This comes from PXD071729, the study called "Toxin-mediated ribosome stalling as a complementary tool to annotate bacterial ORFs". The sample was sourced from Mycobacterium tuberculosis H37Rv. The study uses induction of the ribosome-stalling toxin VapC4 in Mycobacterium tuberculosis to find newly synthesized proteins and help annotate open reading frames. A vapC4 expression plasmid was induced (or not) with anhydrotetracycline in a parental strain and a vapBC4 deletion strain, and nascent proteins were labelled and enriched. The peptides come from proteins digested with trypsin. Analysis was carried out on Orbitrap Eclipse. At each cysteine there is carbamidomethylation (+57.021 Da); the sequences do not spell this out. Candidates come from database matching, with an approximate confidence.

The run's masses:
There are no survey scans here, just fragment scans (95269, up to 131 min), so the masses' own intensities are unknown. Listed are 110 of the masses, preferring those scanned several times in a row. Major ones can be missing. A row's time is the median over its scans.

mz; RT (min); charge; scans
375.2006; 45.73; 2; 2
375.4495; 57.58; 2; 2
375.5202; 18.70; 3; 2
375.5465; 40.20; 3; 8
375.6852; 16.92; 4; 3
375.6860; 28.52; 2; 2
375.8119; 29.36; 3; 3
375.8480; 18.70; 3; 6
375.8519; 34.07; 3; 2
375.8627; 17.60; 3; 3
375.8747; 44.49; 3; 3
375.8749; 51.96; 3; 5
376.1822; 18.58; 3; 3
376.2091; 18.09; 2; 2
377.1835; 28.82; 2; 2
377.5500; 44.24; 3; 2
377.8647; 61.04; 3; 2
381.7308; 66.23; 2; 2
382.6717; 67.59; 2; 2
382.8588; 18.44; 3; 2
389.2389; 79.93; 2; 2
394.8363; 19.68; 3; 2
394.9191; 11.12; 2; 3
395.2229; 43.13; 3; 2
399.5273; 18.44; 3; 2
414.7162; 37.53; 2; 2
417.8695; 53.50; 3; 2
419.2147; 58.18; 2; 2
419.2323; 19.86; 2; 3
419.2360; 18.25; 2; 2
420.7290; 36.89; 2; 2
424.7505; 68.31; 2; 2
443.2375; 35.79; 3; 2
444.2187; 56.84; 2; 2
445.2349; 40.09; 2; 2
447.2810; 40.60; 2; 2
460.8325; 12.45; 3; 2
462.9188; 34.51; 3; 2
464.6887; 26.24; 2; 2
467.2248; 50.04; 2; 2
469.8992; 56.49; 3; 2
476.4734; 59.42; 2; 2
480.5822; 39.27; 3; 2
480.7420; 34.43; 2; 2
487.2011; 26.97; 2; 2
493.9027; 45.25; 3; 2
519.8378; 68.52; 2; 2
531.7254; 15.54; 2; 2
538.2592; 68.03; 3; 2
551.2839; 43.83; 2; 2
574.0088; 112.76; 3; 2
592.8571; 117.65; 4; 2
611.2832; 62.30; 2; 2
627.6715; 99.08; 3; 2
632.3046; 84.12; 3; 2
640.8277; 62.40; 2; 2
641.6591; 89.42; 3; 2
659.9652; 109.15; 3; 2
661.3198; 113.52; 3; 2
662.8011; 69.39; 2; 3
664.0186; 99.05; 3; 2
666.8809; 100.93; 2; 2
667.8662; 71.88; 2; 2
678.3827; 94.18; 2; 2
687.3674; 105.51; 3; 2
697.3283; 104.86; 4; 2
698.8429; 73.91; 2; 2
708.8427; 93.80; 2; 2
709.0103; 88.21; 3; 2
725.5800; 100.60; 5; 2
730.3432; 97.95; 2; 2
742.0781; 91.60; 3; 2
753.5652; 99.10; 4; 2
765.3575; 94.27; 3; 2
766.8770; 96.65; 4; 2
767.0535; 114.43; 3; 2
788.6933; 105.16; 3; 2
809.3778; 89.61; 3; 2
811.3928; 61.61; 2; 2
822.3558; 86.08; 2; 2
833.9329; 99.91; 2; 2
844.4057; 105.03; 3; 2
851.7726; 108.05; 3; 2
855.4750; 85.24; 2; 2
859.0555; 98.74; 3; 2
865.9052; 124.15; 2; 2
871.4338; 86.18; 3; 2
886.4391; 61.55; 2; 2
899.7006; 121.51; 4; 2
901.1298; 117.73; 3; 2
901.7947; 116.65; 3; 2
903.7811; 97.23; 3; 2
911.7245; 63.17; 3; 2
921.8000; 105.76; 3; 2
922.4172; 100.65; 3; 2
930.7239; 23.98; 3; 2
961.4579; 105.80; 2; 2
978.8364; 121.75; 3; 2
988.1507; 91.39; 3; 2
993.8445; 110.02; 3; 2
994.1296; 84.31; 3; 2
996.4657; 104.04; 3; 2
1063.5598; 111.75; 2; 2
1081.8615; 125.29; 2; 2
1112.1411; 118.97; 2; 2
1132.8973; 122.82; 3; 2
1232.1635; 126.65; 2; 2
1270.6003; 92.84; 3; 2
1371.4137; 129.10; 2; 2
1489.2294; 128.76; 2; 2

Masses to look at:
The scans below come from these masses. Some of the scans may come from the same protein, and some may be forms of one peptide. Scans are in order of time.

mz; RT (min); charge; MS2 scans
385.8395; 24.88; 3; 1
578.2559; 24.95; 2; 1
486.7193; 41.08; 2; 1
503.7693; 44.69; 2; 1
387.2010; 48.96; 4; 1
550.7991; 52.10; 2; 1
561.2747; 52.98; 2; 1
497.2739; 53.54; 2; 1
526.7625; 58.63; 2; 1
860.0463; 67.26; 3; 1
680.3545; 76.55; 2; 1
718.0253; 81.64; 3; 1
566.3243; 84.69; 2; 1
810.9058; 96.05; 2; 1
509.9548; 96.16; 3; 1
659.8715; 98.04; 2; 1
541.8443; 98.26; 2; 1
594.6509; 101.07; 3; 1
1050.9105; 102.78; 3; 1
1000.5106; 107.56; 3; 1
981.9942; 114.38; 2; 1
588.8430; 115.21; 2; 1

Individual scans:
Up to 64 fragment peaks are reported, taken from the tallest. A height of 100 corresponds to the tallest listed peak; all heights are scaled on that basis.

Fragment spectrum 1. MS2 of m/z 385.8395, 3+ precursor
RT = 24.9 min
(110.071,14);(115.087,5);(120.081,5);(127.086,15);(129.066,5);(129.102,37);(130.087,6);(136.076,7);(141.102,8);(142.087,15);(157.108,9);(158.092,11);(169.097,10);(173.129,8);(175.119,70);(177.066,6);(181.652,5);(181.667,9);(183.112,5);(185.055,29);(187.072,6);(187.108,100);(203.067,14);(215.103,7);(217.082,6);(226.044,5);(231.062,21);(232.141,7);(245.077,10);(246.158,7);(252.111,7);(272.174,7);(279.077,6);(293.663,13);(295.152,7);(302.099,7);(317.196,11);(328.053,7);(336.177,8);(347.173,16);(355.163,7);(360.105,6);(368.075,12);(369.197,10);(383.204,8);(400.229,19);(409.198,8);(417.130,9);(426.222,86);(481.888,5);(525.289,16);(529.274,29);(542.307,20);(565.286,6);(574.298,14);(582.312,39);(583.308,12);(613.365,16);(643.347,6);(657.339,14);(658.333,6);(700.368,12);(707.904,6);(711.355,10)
Fragment assignments: 175.119 [y1]; 369.197 [y3]; 426.222 [y4]; 525.289 [y5]; 582.312 [y6]; 711.355 [y7]; 215.103 [b2]; 157.108 [y1-H2O]; 158.092 [y1-NH3]; 295.152 [y2-NH3]; 409.198 [y4-NH3]; 565.286 [y6-NH3]; 347.173 [y7-H2O²⁺]; 187.108 [a2]; 187.072 [internal-EG]; 203.067 [internal-DD-CO]; 217.082 [internal-DE-CO]; 231.062 [internal-DD]; 245.077 [internal-DE]; 252.111 [internal-GGH]; 302.099 [internal-DEG]; 360.105 [internal-DDE]; 110.071 [immonium H]
Matches:
  DVDDEGVGGHR	firm, 99%

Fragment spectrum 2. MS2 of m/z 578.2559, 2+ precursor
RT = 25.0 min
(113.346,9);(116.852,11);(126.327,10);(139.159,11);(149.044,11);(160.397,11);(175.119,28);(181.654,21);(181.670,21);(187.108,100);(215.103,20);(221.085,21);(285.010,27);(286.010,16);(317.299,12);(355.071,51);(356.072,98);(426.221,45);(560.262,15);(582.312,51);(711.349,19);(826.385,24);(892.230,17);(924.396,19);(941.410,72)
The same neutral mass as scan 1, in a different charge state and at about the same time. Recurring here: that scan's b2, y1, y4, y6 and y7.
Fragment assignments: 175.119 [y1]; 426.221 [y4]; 582.312 [y6]; 711.349 [y7]; 826.385 [y8]; 941.410 [y9]; 215.103 [b2]; 187.108 [a2]
Matches:
  DVDDEGVGGHR	firm, 99%

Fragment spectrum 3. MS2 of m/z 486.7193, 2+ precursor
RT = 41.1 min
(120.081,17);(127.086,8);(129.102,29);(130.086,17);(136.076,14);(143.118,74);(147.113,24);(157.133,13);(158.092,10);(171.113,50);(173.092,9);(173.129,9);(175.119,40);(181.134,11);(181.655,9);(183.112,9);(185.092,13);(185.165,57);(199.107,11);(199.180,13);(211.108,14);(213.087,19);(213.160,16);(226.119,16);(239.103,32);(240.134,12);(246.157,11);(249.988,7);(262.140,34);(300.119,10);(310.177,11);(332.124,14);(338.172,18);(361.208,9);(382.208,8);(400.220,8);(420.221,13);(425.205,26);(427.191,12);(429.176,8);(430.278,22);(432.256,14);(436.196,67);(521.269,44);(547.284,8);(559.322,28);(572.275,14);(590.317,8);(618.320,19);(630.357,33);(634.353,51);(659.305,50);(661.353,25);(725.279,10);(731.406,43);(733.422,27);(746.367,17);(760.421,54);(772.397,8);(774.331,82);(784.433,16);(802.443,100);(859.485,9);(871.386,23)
Fragment assignments: 147.113 [y1]; 262.140 [y2]; 425.205 [y3]; 572.275 [y4]; 659.305 [y5]; 774.331 [y6]; 871.386 [y7]; 436.196 [y7²⁺]; 199.107 [b2]; 129.102 [y1-H2O]; 130.086 [y1-NH3]; 427.191 [y7-H2O²⁺]; 171.113 [a2]; 300.119 [internal-PDS]; 725.279 [internal-PDSFYD]; 120.081 [immonium F]; 136.076 [immonium Y]
Matches:
  TPDSFYDK	firm, 99%
Probable second peptide in the scan: AVATAEAIAR (2+, m/z 486.78): 175.119 [y1]; 246.157 [y2]; 430.278 [y4]; 559.322 [y5]; 630.357 [y6]; 731.406 [y7]; 802.443 [y8]

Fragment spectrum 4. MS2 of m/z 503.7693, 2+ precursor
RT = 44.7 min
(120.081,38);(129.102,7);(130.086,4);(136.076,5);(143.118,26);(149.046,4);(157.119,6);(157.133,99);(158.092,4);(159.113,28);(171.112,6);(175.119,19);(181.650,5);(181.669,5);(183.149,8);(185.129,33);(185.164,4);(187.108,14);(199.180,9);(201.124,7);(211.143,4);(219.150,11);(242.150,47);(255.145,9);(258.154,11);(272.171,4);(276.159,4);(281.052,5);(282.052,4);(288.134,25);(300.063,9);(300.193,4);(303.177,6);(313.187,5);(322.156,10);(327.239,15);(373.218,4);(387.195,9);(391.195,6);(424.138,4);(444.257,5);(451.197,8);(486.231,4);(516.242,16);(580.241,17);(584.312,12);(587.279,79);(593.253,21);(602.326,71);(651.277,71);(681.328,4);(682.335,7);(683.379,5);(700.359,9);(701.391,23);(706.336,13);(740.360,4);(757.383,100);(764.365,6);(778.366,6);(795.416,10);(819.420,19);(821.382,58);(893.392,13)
Fragment assignments: 175.119 [y1]; 272.171 [y2]; 373.218 [y3]; 444.257 [y4]; 602.326 [y6]; 701.391 [y7]; 158.092 [y1-NH3]; 255.145 [y2-NH3]; 584.312 [y6-H2O]; 683.379 [y7-H2O]; 288.134 [b3-H2O]; 120.081 [immonium F]
Matches:
  GTFVGTATPR	firm, 99%
Probable second peptide in the scan: SVLISDSER (2+, m/z 503.26): 187.108 [b2]; 300.193 [b3]; 391.195 [y3]; 593.253 [y5]; 706.336 [y6]; 819.420 [y7]

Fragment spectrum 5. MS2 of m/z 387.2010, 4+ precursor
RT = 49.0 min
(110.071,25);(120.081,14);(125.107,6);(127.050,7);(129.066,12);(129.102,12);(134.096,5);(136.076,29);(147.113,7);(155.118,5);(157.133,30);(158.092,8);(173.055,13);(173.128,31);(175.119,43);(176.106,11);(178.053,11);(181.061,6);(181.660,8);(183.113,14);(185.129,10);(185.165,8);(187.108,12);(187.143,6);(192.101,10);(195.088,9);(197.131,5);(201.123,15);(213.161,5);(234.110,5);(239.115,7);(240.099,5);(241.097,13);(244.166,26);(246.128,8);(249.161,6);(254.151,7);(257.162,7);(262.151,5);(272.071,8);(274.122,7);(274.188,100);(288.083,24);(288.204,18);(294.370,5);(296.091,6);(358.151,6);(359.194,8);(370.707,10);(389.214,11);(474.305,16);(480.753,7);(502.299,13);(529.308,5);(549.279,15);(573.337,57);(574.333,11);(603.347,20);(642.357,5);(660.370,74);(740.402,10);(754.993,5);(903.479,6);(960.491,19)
Fragment assignments: 175.119 [y1]; 288.204 [y2]; 474.305 [y4]; 603.347 [y5]; 740.402 [y6]; 370.707 [y6²⁺]; 903.479 [y7]; 960.491 [y8]; 480.753 [y8²⁺]; 549.279 [y9²⁺]; 185.129 [b2]; 158.092 [y1-NH3]; 157.133 [a2]; 358.151 [internal-HGY]; 110.071 [immonium H]; 136.076 [immonium Y]
Matches:
  AIYTHGYHESVLR	firm, 99%

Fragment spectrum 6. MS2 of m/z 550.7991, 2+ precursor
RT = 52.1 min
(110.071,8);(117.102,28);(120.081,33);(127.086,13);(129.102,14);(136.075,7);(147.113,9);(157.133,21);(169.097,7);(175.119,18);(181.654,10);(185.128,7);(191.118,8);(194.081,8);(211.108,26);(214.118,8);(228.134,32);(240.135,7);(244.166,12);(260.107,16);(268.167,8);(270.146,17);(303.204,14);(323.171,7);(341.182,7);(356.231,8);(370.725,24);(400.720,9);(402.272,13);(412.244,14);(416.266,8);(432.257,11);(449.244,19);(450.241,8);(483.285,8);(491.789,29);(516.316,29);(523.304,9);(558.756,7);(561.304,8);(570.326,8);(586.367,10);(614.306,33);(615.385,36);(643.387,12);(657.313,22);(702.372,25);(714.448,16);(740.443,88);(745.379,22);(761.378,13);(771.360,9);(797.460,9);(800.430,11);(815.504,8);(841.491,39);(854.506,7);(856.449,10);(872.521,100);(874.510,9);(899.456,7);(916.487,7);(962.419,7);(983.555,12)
Fragment assignments: 175.119 [y1]; 416.266 [y4]; 586.367 [y6]; 643.387 [y7]; 740.443 [y8]; 370.725 [y8²⁺]; 841.491 [y9]; 260.107 [b2]; 412.244 [y9-H2O²⁺]
Matches:
  VCTPGGIVAAR	firm, 99%
Probable second peptide in the scan: VQGTVVNVGVK (2+, m/z 550.33): 147.113 [y1]; 228.134 [b2]; 303.204 [y3]; 402.272 [y4]; 516.316 [y5]; 615.385 [y6]; 714.448 [y7]; 815.504 [y8]; 872.521 [y9]

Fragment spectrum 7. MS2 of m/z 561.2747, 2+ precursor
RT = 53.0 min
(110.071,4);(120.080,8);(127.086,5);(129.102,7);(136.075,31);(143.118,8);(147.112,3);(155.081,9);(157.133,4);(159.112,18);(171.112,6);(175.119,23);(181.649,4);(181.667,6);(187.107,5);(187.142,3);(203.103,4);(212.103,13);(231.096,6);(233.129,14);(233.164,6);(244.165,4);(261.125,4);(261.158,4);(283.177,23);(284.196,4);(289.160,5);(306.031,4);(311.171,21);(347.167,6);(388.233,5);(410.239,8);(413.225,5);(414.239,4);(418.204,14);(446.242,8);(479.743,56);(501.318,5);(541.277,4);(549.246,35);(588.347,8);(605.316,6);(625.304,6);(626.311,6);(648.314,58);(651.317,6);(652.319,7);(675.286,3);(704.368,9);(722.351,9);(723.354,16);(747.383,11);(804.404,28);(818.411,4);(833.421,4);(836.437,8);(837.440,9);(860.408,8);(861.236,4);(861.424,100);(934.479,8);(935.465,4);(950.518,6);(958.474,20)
Fragment assignments: 175.119 [y1]; 347.167 [y3]; 418.204 [y4]; 549.246 [y5]; 648.314 [y6]; 747.383 [y7]; 804.404 [y8]; 861.424 [y9]; 958.474 [y10]; 479.743 [y10²⁺]; 261.125 [b2]; 233.129 [a2]; 127.086 [internal-PG-CO]; 155.081 [internal-PG]; 212.103 [internal-PGG]; 311.171 [internal-PGGV]; 410.239 [internal-PGGVV]; 541.277 [internal-PGGVVM]; 136.075 [immonium Y]
Matches:
  YPGGVVMAGDR	firm, 99%

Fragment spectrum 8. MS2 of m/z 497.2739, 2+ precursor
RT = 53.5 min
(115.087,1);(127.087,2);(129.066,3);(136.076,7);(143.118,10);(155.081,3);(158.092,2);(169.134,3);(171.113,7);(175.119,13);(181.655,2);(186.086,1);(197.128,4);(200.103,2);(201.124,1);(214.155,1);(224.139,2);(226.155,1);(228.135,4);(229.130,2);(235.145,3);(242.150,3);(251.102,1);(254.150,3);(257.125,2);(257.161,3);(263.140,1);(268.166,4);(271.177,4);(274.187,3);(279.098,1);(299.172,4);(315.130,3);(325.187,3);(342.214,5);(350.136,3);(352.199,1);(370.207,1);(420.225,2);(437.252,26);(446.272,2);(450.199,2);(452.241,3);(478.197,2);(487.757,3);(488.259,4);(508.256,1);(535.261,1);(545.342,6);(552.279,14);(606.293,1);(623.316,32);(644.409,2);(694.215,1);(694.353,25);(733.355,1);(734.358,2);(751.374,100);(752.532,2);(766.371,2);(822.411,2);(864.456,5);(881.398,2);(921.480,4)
Fragment assignments: 175.119 [y1]; 274.187 [y2]; 446.272 [y4]; 545.342 [y5]; 644.409 [y6]; 350.136 [b3]; 158.092 [y1-NH3]; 257.161 [y2-NH3]; 136.076 [immonium Y]
Matches:
  ADYVVTAVR	good, 90%

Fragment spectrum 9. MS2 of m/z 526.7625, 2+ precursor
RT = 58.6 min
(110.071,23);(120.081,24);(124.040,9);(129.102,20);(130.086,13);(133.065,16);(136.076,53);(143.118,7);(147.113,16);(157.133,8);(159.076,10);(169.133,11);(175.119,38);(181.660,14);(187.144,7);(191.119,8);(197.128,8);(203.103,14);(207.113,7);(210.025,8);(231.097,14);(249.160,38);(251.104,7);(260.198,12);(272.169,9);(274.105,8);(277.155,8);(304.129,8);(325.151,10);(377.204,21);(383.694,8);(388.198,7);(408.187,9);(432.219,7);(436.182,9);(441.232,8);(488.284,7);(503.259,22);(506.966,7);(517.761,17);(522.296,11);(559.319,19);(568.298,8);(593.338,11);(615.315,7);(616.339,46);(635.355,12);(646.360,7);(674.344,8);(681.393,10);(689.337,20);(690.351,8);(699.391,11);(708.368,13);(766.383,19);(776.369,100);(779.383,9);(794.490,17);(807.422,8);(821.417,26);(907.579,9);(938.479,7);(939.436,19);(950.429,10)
Fragment assignments: 175.119 [y1]; 432.219 [y3]; 503.259 [y4]; 689.337 [y5]; 776.369 [y6]; 939.436 [y7]; 277.155 [b2]; 249.160 [a2]; 517.761 [p-H2O²⁺]; 136.076 [immonium Y]
Matches:
  LYSWAQER	firm, 99%

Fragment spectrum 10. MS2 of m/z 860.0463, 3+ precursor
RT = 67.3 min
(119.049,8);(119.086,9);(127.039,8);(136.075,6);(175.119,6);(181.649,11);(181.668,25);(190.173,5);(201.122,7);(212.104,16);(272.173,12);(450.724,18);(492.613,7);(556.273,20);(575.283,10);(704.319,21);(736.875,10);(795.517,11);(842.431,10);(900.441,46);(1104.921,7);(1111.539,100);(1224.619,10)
Fragment assignments: 175.119 [y1]; 272.173 [y2]; 575.283 [y5]; 704.319 [y6]; 900.441 [y8]; 450.724 [y8²⁺]; 1111.539 [y10]; 556.273 [y10²⁺]; 1224.619 [y11]; 212.104 [internal-PN]
Matches:
  ESDQDTAASTTSCLPNPVEESSPR	good, 90%

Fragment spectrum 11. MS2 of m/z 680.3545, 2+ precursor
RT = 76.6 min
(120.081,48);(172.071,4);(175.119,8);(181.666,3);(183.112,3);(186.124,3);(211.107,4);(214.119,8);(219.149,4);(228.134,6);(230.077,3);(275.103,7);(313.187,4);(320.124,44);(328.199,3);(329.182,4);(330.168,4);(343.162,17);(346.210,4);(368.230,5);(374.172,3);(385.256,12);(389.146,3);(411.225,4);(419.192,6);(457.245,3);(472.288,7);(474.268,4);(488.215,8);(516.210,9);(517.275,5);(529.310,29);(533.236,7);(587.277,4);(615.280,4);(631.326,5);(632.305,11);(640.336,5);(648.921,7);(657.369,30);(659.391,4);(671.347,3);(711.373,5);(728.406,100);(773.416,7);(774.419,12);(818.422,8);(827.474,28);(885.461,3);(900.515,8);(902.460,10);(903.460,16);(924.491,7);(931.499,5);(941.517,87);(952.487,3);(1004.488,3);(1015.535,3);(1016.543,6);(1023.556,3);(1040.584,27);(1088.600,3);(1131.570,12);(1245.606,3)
Fragment assignments: 175.119 [y1]; 385.256 [y3]; 472.288 [y4]; 529.310 [y5]; 657.369 [y6]; 728.406 [y7]; 827.474 [y8]; 941.517 [y9]; 1040.584 [y10]; 320.124 [b3]; 419.192 [b4]; 533.236 [b5]; 632.305 [b6]; 368.230 [y3-NH3]; 640.336 [y6-NH3]; 711.373 [y7-NH3]; 924.491 [y9-NH3]; 1023.556 [y10-NH3]; 516.210 [b5-NH3]; 615.280 [b6-NH3]; 671.347 [p-H2O²⁺]; 186.124 [internal-VN-CO]; 214.119 [internal-VN]; 313.187 [internal-VNV]; 120.081 [immonium F]
Matches:
  DGFVNVAQGSPLR	firm, 99%
Probable second peptide in the scan: LNDLEDALQQAK (2+, m/z 679.35): 228.134 [b2]; 343.162 [b3]; 346.210 [y3]; 474.268 [y4]; 773.416 [y7]; 902.460 [y8]

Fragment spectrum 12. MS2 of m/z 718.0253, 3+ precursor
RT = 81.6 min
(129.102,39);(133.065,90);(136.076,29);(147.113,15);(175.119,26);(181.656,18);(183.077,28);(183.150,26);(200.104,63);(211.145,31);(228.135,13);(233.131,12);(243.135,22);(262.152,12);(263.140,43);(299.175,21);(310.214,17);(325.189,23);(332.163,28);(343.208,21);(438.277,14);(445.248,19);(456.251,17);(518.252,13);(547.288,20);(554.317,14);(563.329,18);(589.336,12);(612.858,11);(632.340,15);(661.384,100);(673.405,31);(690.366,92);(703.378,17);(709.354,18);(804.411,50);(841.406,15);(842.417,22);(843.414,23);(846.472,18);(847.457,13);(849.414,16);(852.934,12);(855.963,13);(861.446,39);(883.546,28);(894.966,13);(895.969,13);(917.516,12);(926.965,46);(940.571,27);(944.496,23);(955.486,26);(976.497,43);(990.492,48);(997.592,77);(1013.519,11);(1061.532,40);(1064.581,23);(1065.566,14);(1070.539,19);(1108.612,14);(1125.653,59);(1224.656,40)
Fragment assignments: -
Matches: not identified

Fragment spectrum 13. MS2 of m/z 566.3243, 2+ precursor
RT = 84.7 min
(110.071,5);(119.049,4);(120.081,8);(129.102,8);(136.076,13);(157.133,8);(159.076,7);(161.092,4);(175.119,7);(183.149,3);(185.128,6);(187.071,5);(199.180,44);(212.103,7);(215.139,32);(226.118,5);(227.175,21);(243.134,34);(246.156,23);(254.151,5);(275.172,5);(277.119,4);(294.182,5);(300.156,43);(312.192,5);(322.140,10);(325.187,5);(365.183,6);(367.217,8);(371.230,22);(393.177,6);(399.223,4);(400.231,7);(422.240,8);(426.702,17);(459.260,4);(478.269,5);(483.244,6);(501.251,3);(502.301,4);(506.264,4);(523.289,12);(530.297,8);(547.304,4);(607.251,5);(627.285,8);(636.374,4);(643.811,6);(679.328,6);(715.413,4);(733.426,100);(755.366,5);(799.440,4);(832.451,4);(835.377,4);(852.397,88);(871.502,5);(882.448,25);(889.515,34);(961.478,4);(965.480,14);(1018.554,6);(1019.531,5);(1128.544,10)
Fragment assignments: 275.172 [y3]; 422.240 [y4]; 523.289 [y5]; 636.374 [y6]; 733.426 [y7]; 367.217 [y7²⁺]; 889.515 [y9]; 1018.554 [y10]; 243.134 [b2]; 300.156 [b3]; 399.223 [b4]; 129.102 [y1-H2O]; 506.264 [y5-NH3]; 715.413 [y7-H2O]; 871.502 [y9-H2O]; 478.269 [b5-H2O]; 215.139 [a2]; 371.230 [a4]; 254.151 [internal-GVP]; 294.182 [internal-PLT-H2O]; 312.192 [internal-PLT]; 459.260 [internal-PLTF]; 530.297 [internal-PLTFA]; 120.081 [immonium F]
Matches:
  LEGVPLTFAGK	firm, 99%
Probable second peptide in the scan: LIIASAYLPQHEDAR (3+, m/z 566.31): 175.119 [y1]; 227.175 [b2]; 246.156 [y2]; 627.285 [y5]; 852.397 [y7]; 965.480 [y8]; 1128.544 [y9]

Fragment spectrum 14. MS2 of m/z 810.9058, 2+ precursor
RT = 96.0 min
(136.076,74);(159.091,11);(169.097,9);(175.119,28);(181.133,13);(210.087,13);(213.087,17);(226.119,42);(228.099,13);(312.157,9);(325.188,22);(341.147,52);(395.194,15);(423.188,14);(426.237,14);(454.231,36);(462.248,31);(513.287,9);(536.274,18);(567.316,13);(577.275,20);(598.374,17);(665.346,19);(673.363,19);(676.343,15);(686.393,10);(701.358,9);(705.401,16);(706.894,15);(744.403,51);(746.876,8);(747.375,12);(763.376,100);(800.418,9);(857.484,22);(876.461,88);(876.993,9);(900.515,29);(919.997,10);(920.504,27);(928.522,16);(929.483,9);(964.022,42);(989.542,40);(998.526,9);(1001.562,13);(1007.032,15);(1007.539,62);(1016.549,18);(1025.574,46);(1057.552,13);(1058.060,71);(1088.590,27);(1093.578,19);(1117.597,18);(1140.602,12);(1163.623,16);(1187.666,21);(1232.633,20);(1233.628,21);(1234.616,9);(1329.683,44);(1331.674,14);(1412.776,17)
Fragment assignments: 175.119 [y1]; 462.248 [y3]; 577.275 [y4]; 676.343 [y5]; 763.376 [y6]; 876.461 [y7]; 989.542 [y8]; 1117.597 [y9]; 1232.633 [y10]; 1329.683 [y11]; 665.346 [y11²⁺]; 746.876 [y12²⁺]; 341.147 [internal-PDQ]; 454.231 [internal-PDQL]; 567.316 [internal-PDQLI]; 136.076 [immonium Y]; 159.091 [immonium W]; 747.375 [y12²⁺+i]; 1233.628 [y10+i]
Matches:
  GAYPDQLISVDTWR	firm, 99%

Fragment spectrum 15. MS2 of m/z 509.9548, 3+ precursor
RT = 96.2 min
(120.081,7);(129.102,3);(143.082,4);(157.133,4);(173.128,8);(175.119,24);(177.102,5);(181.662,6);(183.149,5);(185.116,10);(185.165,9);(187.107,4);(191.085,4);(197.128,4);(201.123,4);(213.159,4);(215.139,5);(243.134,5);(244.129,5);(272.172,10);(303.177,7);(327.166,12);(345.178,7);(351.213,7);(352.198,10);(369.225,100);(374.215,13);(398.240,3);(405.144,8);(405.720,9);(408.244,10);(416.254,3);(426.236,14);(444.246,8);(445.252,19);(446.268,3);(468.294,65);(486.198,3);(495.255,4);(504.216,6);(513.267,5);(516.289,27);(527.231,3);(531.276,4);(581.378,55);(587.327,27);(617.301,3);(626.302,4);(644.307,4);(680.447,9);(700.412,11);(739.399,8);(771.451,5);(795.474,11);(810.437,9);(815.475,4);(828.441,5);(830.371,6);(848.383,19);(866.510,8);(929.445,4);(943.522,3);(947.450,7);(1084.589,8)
Fragment assignments: 175.119 [y1]; 303.177 [y3]; 374.215 [y4]; 445.252 [y5]; 516.289 [y6]; 587.327 [y7]; 700.412 [y8]; 771.451 [y9]; 943.522 [y11]; 243.134 [b2]; 828.441 [b9]; 739.399 [b8-H2O]; 810.437 [b9-H2O]; 215.139 [a2]
Matches:
  LEGTLAATALAAAAGAR	firm, 99%
Probable second peptide in the scan: SGVTVSMADVLVPPR (3+, m/z 509.95): 244.129 [b3]; 272.172 [y2]; 345.178 [b4]; 369.225 [y3]; 444.246 [b5]; 468.294 [y4]; 531.276 [b6]; 581.378 [y5]; 680.447 [y6]; 795.474 [y7]; 848.383 [b9]; 866.510 [y8]; 947.450 [b10]; 1084.589 [y10]

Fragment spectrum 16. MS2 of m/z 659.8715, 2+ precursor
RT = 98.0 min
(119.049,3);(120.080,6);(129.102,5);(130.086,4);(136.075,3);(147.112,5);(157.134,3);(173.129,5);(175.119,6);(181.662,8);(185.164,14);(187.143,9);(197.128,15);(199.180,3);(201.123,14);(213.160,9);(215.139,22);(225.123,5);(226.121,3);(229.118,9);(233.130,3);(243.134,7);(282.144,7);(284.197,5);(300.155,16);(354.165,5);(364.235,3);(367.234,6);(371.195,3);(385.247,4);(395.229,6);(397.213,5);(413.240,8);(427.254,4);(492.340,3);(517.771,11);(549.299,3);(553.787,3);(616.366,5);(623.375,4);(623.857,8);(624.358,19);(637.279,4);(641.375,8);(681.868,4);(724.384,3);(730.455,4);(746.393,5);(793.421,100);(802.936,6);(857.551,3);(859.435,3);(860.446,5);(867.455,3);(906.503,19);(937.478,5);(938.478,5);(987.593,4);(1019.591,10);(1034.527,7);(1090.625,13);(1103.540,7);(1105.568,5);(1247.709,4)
Fragment assignments: 175.119 [y1]; 549.299 [y5]; 793.421 [y7]; 397.213 [y7²⁺]; 906.503 [y8]; 1019.591 [y9]; 1090.625 [y10]; 229.118 [b2]; 300.155 [b3]; 413.240 [b4]; 623.375 [b6]; 282.144 [b3-H2O]; 395.229 [b4-H2O]; 201.123 [a2]; 385.247 [a4]; 284.197 [internal-VAL]; 120.080 [immonium F]
Matches:
  EVALLPFTSSVR	firm, 99%

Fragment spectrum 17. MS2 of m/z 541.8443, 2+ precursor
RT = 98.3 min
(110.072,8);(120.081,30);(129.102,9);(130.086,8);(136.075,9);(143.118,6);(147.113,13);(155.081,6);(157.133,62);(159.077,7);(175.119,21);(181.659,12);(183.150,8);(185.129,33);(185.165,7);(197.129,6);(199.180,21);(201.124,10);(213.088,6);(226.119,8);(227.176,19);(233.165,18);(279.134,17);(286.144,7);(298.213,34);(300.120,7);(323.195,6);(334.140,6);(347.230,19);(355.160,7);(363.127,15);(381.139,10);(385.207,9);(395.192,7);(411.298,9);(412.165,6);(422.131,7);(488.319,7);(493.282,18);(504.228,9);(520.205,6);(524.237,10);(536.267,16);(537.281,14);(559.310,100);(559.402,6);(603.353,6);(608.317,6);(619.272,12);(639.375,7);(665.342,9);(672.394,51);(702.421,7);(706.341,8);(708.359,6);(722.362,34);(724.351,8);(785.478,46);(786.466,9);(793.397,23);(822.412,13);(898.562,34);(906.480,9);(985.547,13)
Fragment assignments: 147.113 [y1]; 347.230 [y3]; 559.310 [y5]; 672.394 [y6]; 785.478 [y7]; 898.562 [y8]; 185.129 [b2]; 298.213 [b3]; 411.298 [b4]; 129.102 [y1-H2O]; 130.086 [y1-NH3]; 157.133 [a2]; 199.180 [internal-LL-CO]; 201.124 [internal-SI]; 213.088 [internal-PD]; 227.176 [internal-LL]; 300.120 [internal-PDS]
Matches:
  ALLLIPDSIK	firm, 99%

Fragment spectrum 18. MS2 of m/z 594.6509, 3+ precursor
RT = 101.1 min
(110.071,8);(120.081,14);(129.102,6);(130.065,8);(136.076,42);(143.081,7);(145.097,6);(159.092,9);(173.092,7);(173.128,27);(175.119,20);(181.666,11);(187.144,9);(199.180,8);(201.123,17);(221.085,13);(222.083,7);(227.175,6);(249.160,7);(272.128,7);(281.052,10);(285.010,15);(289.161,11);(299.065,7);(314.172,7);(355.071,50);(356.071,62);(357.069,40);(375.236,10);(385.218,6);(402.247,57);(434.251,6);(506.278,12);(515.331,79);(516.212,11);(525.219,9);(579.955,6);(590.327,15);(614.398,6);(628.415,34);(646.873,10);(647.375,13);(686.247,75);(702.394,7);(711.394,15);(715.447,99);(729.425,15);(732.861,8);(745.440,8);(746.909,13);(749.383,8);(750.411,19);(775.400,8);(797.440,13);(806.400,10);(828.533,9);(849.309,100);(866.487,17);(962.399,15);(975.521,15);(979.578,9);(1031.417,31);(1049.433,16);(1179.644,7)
Fragment assignments: 175.119 [y1]; 402.247 [y4]; 614.398 [y6]; 729.425 [y7]; 866.487 [y8]; 979.578 [y9]; 1179.644 [y11]; 590.327 [y11²⁺]; 646.873 [y12²⁺]; 711.394 [y13²⁺]; 746.909 [y14²⁺]; 797.440 [y15²⁺]; 385.218 [y4-NH3]; 702.394 [y13-H2O²⁺]; 272.128 [b3-H2O]; 110.071 [immonium H]; 647.375 [y12²⁺+i]
Matches:
  STTAELAELHDLVGGLR	good, 95%

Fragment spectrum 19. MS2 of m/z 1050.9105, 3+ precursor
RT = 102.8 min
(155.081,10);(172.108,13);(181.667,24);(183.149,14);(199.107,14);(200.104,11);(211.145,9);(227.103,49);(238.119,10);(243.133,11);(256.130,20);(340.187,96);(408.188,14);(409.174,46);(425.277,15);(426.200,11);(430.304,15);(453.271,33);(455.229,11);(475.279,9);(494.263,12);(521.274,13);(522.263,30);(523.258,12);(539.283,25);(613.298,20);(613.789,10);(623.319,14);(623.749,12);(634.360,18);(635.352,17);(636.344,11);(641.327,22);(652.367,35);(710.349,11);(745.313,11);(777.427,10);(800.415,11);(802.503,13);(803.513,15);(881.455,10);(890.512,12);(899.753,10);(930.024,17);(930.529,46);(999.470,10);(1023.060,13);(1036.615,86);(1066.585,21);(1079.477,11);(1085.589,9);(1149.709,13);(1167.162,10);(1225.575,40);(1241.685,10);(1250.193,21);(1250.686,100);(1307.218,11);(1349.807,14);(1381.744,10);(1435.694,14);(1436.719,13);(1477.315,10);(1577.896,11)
Fragment assignments: 430.304 [y4]; 802.503 [y8]; 1036.615 [y10]; 1149.709 [y11]; 1577.896 [y16]; 930.024 [y19²⁺]; 1250.193 [y27²⁺]; 200.104 [b2]; 426.200 [b4]; 539.283 [b5]; 652.367 [b6]; 1241.685 [y27-NH3²⁺]; 408.188 [b4-H2O]; 409.174 [b4-NH3]; 521.274 [b5-H2O]; 522.263 [b5-NH3]; 634.360 [b6-H2O]; 635.352 [b6-NH3]; 172.108 [a2]; 238.119 [internal-PAS-H2O]; 256.130 [internal-PAS]; 340.187 [internal-PEL]; 453.271 [internal-PELL]
Matches:
  QAPELLPASISGGAPLAGGDAQLPHGTTIVALK	good, 90%

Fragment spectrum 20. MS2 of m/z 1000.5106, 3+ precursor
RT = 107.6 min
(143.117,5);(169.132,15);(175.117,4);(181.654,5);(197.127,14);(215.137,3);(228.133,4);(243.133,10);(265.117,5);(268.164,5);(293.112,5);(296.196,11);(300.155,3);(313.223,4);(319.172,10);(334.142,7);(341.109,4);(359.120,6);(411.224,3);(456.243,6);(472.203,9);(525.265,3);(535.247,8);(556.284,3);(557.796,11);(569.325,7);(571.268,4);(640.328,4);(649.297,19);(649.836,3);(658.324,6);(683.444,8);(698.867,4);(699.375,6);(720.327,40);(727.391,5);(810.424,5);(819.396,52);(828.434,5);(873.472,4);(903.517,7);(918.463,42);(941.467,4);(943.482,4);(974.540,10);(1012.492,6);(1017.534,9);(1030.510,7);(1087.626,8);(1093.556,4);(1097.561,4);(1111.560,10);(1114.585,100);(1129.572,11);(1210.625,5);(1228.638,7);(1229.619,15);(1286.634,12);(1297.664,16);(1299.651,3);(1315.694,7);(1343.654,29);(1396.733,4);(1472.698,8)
Fragment assignments: -
Matches: none found

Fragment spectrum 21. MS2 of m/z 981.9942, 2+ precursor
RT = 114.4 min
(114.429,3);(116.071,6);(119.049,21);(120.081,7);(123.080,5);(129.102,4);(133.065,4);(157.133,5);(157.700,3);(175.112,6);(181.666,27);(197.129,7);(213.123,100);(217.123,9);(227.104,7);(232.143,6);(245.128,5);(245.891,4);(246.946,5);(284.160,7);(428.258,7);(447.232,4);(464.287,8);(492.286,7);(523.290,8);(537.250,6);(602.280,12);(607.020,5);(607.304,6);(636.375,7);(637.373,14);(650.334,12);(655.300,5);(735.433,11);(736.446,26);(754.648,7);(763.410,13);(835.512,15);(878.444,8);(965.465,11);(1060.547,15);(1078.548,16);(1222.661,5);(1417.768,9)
Fragment assignments: 116.071 [y1]; 213.123 [y2]; 284.160 [y3]; 537.250 [b5]; 650.334 [b6]; 763.410 [b7]; 878.444 [b8]; 965.465 [b9]; 1078.548 [b10]; 1060.547 [b10-H2O]; 227.104 [internal-PE]; 602.280 [internal-PELFD]; 120.081 [immonium F]
Matches:
  GDHVQILDSLPELFDAPP	firm, 99%

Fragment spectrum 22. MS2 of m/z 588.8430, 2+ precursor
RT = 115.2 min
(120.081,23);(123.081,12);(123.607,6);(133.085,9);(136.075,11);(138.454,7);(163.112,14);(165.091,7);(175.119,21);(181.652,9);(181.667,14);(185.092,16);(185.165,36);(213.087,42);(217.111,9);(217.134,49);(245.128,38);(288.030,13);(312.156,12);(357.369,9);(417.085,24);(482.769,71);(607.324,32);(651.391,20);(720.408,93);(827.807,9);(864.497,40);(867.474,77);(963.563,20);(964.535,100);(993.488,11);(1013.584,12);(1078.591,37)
Fragment assignments: 175.119 [y1]; 607.324 [y4]; 720.408 [y5]; 867.474 [y6]; 964.535 [y7]; 482.769 [y7²⁺]; 185.165 [a2]; 217.134 [internal-PF-CO]; 245.128 [internal-PF]; 120.081 [immonium F]
Matches:
  LVPFIEW[Trp->Kynurenin]LR	good, 85%
  something unlisted	speculative, 15%

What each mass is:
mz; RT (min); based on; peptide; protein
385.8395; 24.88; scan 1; DVDDEGVGGHR; Rv0250c
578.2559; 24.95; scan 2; DVDDEGVGGHR; Rv0250c
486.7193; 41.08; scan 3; TPDSFYDK; folP2
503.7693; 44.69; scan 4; GTFVGTATPR; Possible exported protein (I6X7F2)
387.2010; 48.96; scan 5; AIYTHGYHESVLR; Methyltransferase domain-containing protein (I6X9X6)
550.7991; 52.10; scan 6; VCTPGGIVAAR; Methyltransferase domain-containing protein (I6X9X6)
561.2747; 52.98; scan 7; YPGGVVMAGDR; prcB
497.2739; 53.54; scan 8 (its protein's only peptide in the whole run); ADYVVTAVR; fadE13 (rests on one peptide)
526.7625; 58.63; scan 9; LYSWAQER; serC
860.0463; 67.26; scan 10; ESDQDTAASTTSCLPNPVEESSPR; Probable membrane protein (P71787)
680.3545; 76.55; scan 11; DGFVNVAQGSPLR; TB22.2
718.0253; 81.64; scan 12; unknown; -
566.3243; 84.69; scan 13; LEGVPLTFAGK; prcB
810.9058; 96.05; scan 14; GAYPDQLISVDTWR; folP2
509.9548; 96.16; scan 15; LEGTLAATALAAAAGAR; folP2
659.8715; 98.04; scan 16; EVALLPFTSSVR; rpsR1
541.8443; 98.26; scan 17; ALLLIPDSIK; Probable membrane protein (P71787)
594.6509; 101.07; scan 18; STTAELAELHDLVGGLR; Rv0250c
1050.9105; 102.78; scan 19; QAPELLPASISGGAPLAGGDAQLPHGTTIVALK; prcB
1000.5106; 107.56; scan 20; unknown; -
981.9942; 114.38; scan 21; GDHVQILDSLPELFDAPP; Possible exported protein (I6X7F2)
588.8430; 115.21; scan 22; LVPFIEW[Trp->Kynurenin]LR; folP2

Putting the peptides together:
- Scans 1, 2 and 18: 2 peptides of Uncharacterized protein Rv0250c (Rv0250c, O53672). These scans cover residues 2-18 and 86-96 of its 97 residues.
- Scans 3, 14, 15 and 22: 4 peptides of Inactive dihydropteroate synthase 2 (folP2, P9WNC9). These scans cover residues 51-58, 104-126 and 268-284 of its 318 residues.
- Scans 4 and 21: 2 peptides of Possible exported protein (Rv3483c, I6X7F2). These scans cover residues 150-159 and 203-220 of its 220 residues.
- Scans 5 and 6: 2 peptides of Methyltransferase domain-containing protein (Rv0839, I6X9X6). These scans cover residues 7-19 and 133-143 of its 270 residues.
- Scans 7, 13 and 19: 3 peptides of Proteasome subunit beta (prcB, P9WHT9). These scans cover residues 32-75 and 126-136 of its 291 residues.
- Scans 10 and 17: 2 peptides of Probable membrane protein (Rv1508c, P71787). These scans cover residues 376-385 and 565-588 of its 599 residues.